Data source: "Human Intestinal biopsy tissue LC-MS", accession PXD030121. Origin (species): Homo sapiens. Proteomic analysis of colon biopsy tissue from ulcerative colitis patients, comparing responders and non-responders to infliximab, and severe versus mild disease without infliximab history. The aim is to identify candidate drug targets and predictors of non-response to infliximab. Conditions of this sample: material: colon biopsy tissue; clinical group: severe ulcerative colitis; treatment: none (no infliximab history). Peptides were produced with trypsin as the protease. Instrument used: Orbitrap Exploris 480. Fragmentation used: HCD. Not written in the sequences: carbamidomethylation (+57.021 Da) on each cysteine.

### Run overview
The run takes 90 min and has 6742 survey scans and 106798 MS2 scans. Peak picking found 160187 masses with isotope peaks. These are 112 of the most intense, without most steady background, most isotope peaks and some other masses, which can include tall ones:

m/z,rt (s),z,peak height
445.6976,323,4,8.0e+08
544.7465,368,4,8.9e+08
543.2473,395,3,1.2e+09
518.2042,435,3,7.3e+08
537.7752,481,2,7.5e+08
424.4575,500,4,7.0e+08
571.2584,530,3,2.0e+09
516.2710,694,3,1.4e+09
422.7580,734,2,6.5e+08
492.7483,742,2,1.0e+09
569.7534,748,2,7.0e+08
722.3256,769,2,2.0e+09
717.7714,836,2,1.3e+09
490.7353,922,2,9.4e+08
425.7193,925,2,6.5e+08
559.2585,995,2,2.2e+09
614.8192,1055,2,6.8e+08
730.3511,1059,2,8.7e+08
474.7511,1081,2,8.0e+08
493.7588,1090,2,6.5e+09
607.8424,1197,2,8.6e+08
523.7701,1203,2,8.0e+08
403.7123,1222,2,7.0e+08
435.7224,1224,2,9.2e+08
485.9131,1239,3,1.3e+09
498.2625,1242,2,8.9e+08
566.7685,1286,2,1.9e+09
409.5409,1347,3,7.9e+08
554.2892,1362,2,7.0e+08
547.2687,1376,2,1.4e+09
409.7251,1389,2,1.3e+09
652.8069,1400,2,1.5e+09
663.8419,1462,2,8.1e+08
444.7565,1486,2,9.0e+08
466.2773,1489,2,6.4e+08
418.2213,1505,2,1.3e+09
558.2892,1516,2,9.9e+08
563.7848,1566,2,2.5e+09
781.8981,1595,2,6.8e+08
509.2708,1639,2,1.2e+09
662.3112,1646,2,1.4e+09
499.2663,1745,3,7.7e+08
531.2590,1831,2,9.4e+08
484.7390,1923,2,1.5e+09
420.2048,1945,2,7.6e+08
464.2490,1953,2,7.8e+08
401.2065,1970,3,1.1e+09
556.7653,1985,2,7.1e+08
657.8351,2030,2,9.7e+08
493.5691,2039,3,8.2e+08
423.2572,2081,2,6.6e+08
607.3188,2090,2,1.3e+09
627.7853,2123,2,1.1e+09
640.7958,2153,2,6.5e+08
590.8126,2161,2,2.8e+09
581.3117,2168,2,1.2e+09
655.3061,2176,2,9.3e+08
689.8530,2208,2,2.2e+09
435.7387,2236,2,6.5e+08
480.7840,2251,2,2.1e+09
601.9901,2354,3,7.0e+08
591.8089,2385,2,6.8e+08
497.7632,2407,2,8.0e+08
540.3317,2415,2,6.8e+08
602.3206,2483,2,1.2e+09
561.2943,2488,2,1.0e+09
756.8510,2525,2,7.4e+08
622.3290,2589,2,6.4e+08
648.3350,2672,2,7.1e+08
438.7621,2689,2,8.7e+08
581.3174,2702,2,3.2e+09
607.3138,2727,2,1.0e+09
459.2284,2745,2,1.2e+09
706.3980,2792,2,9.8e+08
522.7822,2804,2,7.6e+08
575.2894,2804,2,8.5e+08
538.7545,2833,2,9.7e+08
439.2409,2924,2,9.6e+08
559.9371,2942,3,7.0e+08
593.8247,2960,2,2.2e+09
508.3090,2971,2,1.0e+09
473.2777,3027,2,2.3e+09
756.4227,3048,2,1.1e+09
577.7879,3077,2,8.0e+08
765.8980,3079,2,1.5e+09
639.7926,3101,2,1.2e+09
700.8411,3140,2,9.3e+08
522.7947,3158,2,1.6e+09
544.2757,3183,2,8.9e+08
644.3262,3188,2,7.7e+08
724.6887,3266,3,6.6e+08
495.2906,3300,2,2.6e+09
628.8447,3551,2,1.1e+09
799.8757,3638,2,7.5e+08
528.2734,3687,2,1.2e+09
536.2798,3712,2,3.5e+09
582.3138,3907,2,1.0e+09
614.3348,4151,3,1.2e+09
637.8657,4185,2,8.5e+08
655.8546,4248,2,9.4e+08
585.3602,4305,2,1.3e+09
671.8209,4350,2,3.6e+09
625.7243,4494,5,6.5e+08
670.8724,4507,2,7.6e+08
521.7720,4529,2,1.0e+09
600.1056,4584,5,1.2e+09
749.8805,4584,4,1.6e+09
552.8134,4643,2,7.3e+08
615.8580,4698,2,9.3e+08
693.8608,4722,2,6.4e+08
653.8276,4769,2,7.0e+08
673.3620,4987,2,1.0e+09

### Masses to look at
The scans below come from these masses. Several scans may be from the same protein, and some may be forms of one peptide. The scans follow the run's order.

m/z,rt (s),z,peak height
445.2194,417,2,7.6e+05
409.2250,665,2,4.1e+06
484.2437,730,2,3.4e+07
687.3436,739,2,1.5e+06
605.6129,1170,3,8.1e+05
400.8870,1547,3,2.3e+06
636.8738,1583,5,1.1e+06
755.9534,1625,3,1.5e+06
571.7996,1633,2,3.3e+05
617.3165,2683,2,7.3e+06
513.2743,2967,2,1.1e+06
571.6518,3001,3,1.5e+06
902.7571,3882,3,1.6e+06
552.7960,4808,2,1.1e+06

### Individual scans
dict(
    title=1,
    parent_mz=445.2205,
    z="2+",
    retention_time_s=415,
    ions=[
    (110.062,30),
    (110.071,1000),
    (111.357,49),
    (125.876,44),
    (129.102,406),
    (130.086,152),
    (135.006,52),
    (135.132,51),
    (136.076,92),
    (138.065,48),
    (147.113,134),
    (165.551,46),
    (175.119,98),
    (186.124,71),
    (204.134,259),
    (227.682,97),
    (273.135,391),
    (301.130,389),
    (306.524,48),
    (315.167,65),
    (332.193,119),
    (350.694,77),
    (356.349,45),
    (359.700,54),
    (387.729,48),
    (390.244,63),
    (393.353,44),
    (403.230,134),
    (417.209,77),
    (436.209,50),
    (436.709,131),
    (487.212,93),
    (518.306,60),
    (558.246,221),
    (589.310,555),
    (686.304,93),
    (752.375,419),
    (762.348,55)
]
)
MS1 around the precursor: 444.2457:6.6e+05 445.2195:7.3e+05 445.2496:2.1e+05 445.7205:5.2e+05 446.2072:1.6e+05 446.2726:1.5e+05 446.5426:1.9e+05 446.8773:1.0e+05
Marked peaks:
147.113: y1 +K
204.134: y2 +G
332.193: y3 +Q
403.230: y4 +A
589.310: y5 +W
752.375: y6 +Y
301.130: b2 +HY
487.212: b3 +W
558.246: b4 +A
686.304: b5 +Q
129.102: y1-H2O
130.086: y1-NH3
186.124: y2-H2O
315.167: y3-NH3
273.135: a2
436.709: parent-NH3²⁺
110.071: imm(H)
136.076: imm(Y)
Proposed peptides:
- HYWAQGK (confidence 99%)

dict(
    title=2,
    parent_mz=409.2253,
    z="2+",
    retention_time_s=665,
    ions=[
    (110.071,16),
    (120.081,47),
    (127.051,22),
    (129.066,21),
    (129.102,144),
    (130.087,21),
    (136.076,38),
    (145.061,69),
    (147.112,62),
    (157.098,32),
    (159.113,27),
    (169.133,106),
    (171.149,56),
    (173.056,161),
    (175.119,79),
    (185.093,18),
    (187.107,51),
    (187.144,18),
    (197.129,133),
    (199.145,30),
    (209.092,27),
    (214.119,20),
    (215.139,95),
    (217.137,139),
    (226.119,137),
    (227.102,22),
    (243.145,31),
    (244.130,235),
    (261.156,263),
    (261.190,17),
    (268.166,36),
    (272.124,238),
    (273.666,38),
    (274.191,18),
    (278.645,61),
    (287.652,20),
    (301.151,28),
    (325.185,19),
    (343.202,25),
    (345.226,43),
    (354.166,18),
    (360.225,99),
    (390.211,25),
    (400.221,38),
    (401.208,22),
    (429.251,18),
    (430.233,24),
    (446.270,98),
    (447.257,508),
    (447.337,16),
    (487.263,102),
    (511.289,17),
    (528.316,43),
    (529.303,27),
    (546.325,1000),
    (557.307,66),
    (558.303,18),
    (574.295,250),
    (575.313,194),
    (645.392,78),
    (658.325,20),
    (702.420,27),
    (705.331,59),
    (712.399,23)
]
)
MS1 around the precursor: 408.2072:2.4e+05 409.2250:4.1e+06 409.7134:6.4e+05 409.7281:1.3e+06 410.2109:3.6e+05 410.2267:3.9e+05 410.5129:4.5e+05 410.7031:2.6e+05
Marked peaks:
147.112: y1 +K
261.156: y2 +N
360.225: y3 +V
447.257: y4 +S
546.325: y5 +V
273.666: y5²⁺
645.392: y6 +V
702.420: y7 +G
173.056: b2 +DG
272.124: b3 +V
129.102: y1-H2O
130.087: y1-NH3
243.145: y2-H2O
343.202: y3-NH3
429.251: y4-H2O
430.233: y4-NH3
528.316: y5-H2O
529.303: y5-NH3
145.061: a2
244.130: a3
400.221: parent-H2O²⁺
157.098: internal-GV
159.113: internal-VS-CO
171.149: internal-VV-CO
187.107: internal-VS
199.145: internal-VV
214.119: internal-VN
301.151: internal-SVN
Proposed peptides:
- DGVVSVNK (confidence 99%)

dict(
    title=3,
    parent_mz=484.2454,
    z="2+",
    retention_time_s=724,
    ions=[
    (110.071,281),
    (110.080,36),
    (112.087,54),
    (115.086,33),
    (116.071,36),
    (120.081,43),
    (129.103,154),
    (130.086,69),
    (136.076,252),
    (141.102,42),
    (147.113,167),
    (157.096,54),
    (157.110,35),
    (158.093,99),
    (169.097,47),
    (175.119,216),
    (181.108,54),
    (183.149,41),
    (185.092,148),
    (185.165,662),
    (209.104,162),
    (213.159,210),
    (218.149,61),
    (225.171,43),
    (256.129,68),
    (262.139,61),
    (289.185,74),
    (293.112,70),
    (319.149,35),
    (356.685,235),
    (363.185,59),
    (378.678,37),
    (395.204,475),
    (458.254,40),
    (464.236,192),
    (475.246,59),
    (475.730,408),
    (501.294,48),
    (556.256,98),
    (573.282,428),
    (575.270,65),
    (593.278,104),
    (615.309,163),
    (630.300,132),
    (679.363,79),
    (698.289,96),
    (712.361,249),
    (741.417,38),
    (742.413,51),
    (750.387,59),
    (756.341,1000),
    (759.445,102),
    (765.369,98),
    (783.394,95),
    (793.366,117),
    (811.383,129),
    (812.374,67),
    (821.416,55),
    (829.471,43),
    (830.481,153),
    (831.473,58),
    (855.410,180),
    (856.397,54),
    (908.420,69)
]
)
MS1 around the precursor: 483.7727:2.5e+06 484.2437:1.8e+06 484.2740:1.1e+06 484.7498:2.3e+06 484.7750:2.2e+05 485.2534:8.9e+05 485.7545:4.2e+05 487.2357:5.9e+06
Marked peaks:
175.119: y1 +R
395.204: y3 +GY
698.289: y6 +GMD
811.383: y7 +L
458.254: b4
573.282: b5 +D
630.300: b6 +G
793.366: b7 +Y
157.110: y1-H2O
158.093: y1-NH3
556.256: b5-NH3
765.369: a7
475.730: parent-NH3²⁺
112.087: imm(R-NH3)
136.076: imm(Y)
Proposed peptides:
- RLGMDGYR (confidence 90%)

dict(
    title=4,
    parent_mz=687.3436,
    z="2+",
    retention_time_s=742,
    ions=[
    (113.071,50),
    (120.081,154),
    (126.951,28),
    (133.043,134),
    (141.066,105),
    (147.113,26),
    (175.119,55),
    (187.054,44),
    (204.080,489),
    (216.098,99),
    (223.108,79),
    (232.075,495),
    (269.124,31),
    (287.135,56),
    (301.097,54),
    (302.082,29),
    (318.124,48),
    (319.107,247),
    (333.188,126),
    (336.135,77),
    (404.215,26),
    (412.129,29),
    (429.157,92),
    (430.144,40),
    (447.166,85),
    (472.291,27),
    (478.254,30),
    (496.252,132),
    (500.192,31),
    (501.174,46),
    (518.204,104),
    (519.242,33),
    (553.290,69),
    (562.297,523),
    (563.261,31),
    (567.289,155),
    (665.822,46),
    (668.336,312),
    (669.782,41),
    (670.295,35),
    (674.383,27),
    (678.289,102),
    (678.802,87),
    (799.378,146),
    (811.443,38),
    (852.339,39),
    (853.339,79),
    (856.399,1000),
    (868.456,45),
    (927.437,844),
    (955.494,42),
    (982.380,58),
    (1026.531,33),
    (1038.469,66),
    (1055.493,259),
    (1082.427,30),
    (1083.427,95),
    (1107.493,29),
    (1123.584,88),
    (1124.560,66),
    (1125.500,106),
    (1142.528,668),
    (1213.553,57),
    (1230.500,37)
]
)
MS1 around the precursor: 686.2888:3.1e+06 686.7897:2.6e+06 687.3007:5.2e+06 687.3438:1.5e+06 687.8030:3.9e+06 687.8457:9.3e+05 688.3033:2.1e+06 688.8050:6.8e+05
Marked peaks:
175.119: y1 +R
472.291: y4 +PLS
674.383: y6 +TT
811.443: y7 +H
868.456: y8 +G
955.494: y9 +S
478.254: y9²⁺
1026.531: y10 +A
1123.584: y11 +P
562.297: y11²⁺
553.290: y11-H2O²⁺
223.108: a2
Proposed peptides:
- SYPASGHTTPLSR (confidence 90%)
Probably co-isolated: CASQAGMTAYGTR [z=2] - b2 232.075, b3 319.107, y3 333.188, b4 447.166, y4 496.252, b5 518.204, y5 567.289, y6 668.336, y7 799.378, y8 856.399, y9 927.437, y10 1055.493, y11 1142.528

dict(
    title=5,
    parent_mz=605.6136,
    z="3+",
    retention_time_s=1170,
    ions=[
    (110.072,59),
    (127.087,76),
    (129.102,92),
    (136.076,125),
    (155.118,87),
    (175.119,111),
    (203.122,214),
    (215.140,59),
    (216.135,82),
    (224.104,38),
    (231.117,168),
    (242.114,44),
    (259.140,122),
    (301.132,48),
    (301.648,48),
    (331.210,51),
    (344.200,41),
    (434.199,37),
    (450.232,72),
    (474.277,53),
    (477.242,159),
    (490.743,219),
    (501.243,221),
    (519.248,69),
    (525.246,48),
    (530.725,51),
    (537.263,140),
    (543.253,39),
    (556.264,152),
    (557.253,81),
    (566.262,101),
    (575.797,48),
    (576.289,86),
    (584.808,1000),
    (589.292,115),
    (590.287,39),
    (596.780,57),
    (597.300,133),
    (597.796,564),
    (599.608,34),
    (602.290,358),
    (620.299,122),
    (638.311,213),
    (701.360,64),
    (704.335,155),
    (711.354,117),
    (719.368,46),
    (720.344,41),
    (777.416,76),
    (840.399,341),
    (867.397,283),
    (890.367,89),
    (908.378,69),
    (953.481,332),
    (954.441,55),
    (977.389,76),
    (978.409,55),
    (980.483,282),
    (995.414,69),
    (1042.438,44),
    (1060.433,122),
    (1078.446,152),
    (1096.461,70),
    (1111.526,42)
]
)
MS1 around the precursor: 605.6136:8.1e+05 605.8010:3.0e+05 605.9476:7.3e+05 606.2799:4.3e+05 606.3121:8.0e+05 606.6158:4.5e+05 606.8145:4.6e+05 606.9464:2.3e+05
Marked peaks: none made
Proposed peptides: not identified

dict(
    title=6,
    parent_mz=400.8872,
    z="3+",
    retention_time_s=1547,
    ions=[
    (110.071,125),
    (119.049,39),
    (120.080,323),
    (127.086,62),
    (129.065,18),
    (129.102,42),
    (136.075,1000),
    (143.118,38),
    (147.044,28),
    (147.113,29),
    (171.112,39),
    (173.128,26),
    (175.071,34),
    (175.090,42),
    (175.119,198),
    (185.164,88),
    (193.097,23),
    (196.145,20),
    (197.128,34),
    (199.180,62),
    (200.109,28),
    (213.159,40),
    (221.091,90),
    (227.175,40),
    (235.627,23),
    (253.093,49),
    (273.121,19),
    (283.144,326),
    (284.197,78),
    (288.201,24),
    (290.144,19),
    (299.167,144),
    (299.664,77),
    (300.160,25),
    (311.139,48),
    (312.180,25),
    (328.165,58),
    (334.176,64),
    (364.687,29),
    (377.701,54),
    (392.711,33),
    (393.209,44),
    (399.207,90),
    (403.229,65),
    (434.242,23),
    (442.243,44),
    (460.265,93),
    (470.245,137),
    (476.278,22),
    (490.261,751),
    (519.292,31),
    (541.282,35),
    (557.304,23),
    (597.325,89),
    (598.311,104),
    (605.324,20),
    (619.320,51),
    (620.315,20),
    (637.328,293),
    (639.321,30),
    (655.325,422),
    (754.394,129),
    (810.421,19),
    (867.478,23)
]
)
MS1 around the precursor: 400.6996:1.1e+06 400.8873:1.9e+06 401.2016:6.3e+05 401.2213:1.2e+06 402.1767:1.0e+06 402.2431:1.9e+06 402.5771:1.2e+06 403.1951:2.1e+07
Marked peaks:
175.119: y1 +R
312.180: y2 +H
399.207: y3 +S
200.109: y3²⁺
470.245: y4 +A
235.627: y4²⁺
541.282: y5 +A
655.325: y7 +GG
328.165: y7²⁺
754.394: y8 +V
377.701: y8²⁺
867.478: y9 +L
434.242: y9²⁺
519.292: y11²⁺ +GL
221.091: b2 +YG
334.176: b3 +L
193.097: a2
129.065: internal-GA
143.118: internal-GL-CO
171.112: internal-GL
185.164: internal-LV-CO
199.180: internal-LL-CO
213.159: internal-LV
227.175: internal-LL
284.197: internal-GLL
110.071: imm(H)
136.075: imm(Y)
Proposed peptides:
- YGLLVGGAASHR (confidence 99%)

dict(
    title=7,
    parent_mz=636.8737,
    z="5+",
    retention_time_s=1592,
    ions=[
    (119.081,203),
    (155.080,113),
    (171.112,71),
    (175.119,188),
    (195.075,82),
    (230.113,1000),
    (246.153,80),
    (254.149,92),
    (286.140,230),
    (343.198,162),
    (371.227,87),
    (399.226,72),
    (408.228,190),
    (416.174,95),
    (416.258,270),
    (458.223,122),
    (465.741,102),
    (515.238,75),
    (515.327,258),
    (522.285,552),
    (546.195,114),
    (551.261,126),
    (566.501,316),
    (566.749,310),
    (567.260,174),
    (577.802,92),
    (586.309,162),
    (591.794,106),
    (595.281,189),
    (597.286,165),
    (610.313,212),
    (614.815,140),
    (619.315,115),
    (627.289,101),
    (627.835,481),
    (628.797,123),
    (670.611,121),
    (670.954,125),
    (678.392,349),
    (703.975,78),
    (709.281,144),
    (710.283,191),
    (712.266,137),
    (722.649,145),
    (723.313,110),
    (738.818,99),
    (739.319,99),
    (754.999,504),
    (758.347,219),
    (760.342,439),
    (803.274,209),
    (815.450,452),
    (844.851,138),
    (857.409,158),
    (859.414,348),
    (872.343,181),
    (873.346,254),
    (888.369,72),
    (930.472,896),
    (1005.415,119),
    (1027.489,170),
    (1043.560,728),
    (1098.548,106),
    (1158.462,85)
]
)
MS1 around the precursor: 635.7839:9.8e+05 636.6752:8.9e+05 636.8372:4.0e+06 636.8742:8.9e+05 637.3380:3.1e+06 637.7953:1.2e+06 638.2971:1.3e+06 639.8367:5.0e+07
Marked peaks:
175.119: y1 +R
738.818: y11²⁺
844.851: y13²⁺ +PD
888.369: y14²⁺ +S
1005.415: y16²⁺ +SF
670.611: y16³⁺
722.649: y18³⁺ +GV
754.999: y19³⁺ +P
546.195: b5
803.274: b7 +PC
739.319: y11²⁺ iso1
Proposed peptides:
- AAQCDPCIPGVSFSPDHHTRPHCESCR via the M+2 peak (confidence 90%)

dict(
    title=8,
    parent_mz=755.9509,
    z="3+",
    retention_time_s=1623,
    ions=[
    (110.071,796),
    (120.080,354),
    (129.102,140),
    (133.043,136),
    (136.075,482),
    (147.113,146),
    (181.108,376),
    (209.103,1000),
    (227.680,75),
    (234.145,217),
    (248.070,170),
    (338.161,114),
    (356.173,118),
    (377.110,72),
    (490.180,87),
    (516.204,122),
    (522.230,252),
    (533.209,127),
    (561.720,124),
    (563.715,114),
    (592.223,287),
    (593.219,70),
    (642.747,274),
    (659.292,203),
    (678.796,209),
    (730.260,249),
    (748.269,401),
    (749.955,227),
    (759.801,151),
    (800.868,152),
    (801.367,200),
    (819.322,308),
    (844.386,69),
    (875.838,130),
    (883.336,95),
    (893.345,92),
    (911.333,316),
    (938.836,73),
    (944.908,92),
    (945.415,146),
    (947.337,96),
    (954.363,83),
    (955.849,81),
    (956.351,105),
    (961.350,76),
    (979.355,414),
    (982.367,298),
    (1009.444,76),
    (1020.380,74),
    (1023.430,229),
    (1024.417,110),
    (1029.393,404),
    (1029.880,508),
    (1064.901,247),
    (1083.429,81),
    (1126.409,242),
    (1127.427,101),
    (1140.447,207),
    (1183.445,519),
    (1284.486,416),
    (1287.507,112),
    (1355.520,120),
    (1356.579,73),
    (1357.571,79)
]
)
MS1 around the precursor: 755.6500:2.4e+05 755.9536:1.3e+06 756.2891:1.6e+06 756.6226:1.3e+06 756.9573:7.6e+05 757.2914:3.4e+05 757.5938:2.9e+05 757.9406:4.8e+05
Marked peaks: none made
Proposed peptides: unassigned

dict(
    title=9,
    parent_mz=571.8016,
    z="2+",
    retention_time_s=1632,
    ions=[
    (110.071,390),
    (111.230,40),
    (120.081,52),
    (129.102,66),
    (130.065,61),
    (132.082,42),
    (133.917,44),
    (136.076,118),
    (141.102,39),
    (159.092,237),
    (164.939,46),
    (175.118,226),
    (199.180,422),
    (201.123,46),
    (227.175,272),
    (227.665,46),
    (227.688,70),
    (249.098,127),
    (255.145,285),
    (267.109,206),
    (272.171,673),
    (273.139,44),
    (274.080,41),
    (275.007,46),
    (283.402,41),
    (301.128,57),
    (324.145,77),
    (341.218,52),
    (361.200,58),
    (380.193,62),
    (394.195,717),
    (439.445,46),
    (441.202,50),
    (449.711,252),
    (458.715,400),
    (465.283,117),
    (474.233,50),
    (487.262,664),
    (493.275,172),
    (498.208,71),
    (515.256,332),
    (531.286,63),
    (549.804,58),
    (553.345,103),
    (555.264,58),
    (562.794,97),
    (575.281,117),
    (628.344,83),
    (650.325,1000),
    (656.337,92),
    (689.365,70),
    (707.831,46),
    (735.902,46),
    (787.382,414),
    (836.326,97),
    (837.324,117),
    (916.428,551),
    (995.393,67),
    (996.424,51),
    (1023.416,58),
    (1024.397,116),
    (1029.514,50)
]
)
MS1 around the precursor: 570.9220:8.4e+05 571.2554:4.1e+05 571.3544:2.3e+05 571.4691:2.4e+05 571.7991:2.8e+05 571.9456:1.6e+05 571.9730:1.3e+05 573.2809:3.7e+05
Marked peaks:
175.118: y1 +R
272.171: y2 +P
487.262: y5 +GGT
650.325: y6 +Y
787.382: y7 +H
394.195: y7²⁺
916.428: y8 +E
458.715: y8²⁺
1029.514: y9 +L
515.256: y9²⁺
227.175: b2 +LL
493.275: b4 +EH
656.337: b5 +Y
255.145: y2-NH3
449.711: y8-H2O²⁺
199.180: a2
465.283: a4
628.344: a5
562.794: parent-H2O²⁺
249.098: internal-EH-H2O
267.109: internal-EH
301.128: internal-HY
380.193: internal-LEH
110.071: imm(H)
136.076: imm(Y)
Proposed peptides:
- LLEHYGGTPR (confidence 99%)

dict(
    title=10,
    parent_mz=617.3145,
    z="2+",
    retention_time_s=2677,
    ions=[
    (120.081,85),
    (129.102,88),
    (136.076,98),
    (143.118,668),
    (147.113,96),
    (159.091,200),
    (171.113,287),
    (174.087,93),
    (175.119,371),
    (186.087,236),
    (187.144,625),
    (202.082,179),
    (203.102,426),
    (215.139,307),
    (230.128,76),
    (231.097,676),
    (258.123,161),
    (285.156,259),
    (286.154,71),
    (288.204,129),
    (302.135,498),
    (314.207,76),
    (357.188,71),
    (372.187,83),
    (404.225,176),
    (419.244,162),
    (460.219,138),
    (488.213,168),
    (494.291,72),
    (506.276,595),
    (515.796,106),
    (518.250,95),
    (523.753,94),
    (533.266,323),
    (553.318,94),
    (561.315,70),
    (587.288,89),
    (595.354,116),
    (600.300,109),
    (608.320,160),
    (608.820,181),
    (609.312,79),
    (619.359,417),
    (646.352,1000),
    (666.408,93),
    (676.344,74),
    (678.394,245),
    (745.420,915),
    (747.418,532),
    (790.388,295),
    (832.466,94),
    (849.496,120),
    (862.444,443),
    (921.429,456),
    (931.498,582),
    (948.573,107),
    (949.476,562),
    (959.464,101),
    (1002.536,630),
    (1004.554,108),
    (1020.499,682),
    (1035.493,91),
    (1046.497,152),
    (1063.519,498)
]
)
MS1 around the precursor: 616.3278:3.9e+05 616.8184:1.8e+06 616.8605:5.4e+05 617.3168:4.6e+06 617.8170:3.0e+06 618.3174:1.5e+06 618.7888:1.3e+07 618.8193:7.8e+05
Marked peaks:
175.119: y1 +R
288.204: y2 +L
419.244: y3 +M
506.276: y4 +S
619.359: y5 +L
747.418: y6 +Q
862.444: y7 +D
949.476: y8 +S
1063.519: y9 +N
171.113: b2 +GL
285.156: b3 +N
372.187: b4 +S
1046.497: y9-NH3
523.753: y9-NH3²⁺
143.118: a2
460.219: internal-QLSM
Proposed peptides:
- GLNSDQLSMLR (confidence 99%)

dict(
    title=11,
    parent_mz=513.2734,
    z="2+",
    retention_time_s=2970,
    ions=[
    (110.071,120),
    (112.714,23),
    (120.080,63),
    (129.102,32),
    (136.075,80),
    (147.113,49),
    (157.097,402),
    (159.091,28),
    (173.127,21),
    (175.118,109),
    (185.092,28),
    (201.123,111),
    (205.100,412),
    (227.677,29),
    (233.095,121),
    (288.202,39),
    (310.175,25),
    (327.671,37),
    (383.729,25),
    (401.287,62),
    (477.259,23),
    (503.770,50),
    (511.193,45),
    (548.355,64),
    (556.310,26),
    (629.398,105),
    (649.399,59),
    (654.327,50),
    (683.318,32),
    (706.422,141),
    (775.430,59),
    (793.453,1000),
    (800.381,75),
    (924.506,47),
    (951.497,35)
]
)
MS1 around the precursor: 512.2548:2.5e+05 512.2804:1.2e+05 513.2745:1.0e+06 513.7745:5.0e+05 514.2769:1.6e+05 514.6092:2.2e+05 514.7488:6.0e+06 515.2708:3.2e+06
Marked peaks:
175.118: y1 +R
288.202: y2 +L
401.287: y3 +L
548.355: y4 +F
649.399: y5 +T
706.422: y6 +G
793.453: y7 +S
924.506: y8 +M
233.095: b2 +TM
205.100: a2
120.080: imm(F)
Proposed peptides:
- TMSGTFLLR (confidence 99%)

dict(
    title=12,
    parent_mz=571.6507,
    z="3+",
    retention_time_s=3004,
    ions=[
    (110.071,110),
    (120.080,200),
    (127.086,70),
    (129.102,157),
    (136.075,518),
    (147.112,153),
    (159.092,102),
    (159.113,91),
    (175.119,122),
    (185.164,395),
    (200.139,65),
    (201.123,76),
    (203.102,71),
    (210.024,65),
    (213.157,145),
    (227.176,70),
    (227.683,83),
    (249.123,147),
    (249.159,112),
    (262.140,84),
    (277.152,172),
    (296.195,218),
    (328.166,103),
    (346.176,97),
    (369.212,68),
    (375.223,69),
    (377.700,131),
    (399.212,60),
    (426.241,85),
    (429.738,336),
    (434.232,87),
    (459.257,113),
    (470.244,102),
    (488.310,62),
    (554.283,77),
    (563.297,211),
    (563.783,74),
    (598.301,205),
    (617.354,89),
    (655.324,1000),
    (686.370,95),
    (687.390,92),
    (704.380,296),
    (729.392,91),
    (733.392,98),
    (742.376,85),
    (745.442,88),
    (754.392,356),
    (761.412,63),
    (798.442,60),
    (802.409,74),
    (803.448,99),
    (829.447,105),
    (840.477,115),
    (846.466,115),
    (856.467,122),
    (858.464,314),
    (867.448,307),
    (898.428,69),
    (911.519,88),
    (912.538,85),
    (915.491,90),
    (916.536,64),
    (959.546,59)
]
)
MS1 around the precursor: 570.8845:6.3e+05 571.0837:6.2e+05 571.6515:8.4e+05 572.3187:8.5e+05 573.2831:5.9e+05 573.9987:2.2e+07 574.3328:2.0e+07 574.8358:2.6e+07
Marked peaks:
175.119: y1 +R
399.212: y3 +SH
470.244: y4 +A
598.301: y6 +GA
655.324: y7 +G
328.166: y7²⁺
754.392: y8 +V
377.700: y8²⁺
686.370: y13²⁺
213.157: b2 +LV
733.392: b6
846.466: b7 +L
959.546: b8 +L
262.140: y5-H2O²⁺
742.376: y14-NH3²⁺
829.447: b7-NH3
761.412: b15-NH3²⁺
185.164: a2
227.176: internal-LL
110.071: imm(H)
136.075: imm(Y)
Proposed peptides:
- LVEK(carb)YGLLVGGAASHR (confidence 45%)
- (carb)-LVEKYGLLVGGAASHR (confidence 10%)
- another sequence or form (confidence 45%)
The fragments leave the site open.

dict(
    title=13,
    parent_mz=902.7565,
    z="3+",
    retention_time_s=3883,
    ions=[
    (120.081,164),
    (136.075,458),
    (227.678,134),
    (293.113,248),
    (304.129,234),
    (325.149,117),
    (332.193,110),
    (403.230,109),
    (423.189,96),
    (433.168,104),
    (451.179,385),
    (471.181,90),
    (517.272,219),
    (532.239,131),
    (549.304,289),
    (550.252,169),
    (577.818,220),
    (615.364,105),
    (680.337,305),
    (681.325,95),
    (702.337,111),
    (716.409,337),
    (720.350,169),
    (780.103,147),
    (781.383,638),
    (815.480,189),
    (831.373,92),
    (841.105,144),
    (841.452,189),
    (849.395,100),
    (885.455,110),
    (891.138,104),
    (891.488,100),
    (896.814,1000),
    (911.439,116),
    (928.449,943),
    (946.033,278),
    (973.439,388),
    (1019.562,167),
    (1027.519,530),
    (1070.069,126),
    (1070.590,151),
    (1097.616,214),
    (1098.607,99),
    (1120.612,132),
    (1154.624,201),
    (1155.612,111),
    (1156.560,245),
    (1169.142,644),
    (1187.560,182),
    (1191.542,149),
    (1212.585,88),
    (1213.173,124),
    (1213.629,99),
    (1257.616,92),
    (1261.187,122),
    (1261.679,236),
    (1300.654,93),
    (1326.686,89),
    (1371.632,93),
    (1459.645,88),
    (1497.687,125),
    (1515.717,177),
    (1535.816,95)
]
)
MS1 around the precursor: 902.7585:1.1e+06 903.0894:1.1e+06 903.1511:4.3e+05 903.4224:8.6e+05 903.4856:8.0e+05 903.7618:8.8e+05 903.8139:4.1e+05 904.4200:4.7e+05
Marked peaks:
332.193: y3 +ANK
403.230: y4 +A
517.272: y5 +N
680.337: y6 +Y
781.383: y7 +T
928.449: y8 +F
1027.519: y9 +V
1156.560: y10 +E
1257.616: y11 +T
1371.632: y12 +N
1515.717: y14 +GS
451.179: b4
550.252: b5 +V
720.350: b7 +GL
849.395: b8 +E
1191.542: b11 +DNI
911.439: y8-NH3
1497.687: y14-H2O
304.129: b3-H2O
433.168: b4-H2O
532.239: b5-H2O
702.337: b7-H2O
831.373: b8-H2O
423.189: a4
293.113: internal-YE
120.081: imm(F)
136.075: imm(Y)
Proposed peptides:
- GTYEVGLEDNIGSNTEVFTYNAANK (confidence 99%)

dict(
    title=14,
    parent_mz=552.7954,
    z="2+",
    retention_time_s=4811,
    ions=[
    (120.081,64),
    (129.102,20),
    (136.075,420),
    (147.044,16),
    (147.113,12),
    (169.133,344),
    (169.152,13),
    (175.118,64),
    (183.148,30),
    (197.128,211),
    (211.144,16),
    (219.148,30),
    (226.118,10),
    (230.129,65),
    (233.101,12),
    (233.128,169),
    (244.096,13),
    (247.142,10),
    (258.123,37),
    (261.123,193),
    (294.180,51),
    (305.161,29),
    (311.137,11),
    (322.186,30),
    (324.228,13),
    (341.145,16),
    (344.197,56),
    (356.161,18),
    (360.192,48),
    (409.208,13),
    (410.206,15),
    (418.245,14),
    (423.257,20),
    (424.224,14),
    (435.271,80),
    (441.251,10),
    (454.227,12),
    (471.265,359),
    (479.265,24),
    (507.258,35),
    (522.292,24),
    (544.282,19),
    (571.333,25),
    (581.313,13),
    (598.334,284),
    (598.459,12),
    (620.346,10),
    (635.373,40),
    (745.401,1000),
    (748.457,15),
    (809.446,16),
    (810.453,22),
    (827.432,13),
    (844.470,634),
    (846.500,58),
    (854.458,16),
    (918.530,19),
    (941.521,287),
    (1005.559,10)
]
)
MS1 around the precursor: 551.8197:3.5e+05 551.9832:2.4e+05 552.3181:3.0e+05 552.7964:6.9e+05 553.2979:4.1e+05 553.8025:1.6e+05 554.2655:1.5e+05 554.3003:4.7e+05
Marked peaks:
147.113: y1 +K
745.401: y6
844.470: y7 +V
941.521: y8 +P
471.265: y8²⁺
261.123: b2 +YP
360.192: b3 +V
544.282: b5 +PS
827.432: y7-NH3
233.128: a2
136.075: imm(Y)
Proposed peptides:
- YPVPSEWVK (confidence 35%)
- another sequence or form (confidence 65%)

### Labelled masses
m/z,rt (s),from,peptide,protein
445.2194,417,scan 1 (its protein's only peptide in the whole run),HYWAQGK,CD27 (rests on one peptide)
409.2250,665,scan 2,DGVVSVNK,NID2
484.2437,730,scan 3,RLGMDGYR,LYZ
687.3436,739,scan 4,SYPASGHTTPLSR,NID2
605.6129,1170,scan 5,no label,-
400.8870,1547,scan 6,YGLLVGGAASHR,QPRT
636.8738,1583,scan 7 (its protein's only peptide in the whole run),AAQCDPCIPGVSFSPDHHTRPHCESCR via the M+2 peak,CD27 (rests on one peptide)
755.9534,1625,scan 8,no label,-
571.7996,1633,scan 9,LLEHYGGTPR,NID2
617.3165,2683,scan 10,GLNSDQLSMLR,STAT2
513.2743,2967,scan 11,TMSGTFLLR,STAT2
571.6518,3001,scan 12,LVEK(carb)YGLLVGGAASHR (only a guess),"QPRT, if the peptide is right"
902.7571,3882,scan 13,GTYEVGLEDNIGSNTEVFTYNAANK,NID2
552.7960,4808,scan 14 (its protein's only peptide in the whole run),YPVPSEWVK (only a guess),"STON2, if the peptide is right (rests on one peptide)"

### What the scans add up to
- Scans 1 and 7: 2 peptides of CD27 antigen (CD27, P26842). These scans cover residues 31-37 and 59-85 of its 260 residues.
- Scans 2, 4, 9 and 13: 4 peptides of Nidogen-2 (NID2, Q14112). These scans cover residues 448-485, 1026-1035 and 1336-1343 of its 1375 residues.
- Scans 10 and 11: 2 peptides of Signal transducer and activator of transcription 2 (STAT2, P52630). These scans cover residues 511-521 and 593-601 of its 851 residues.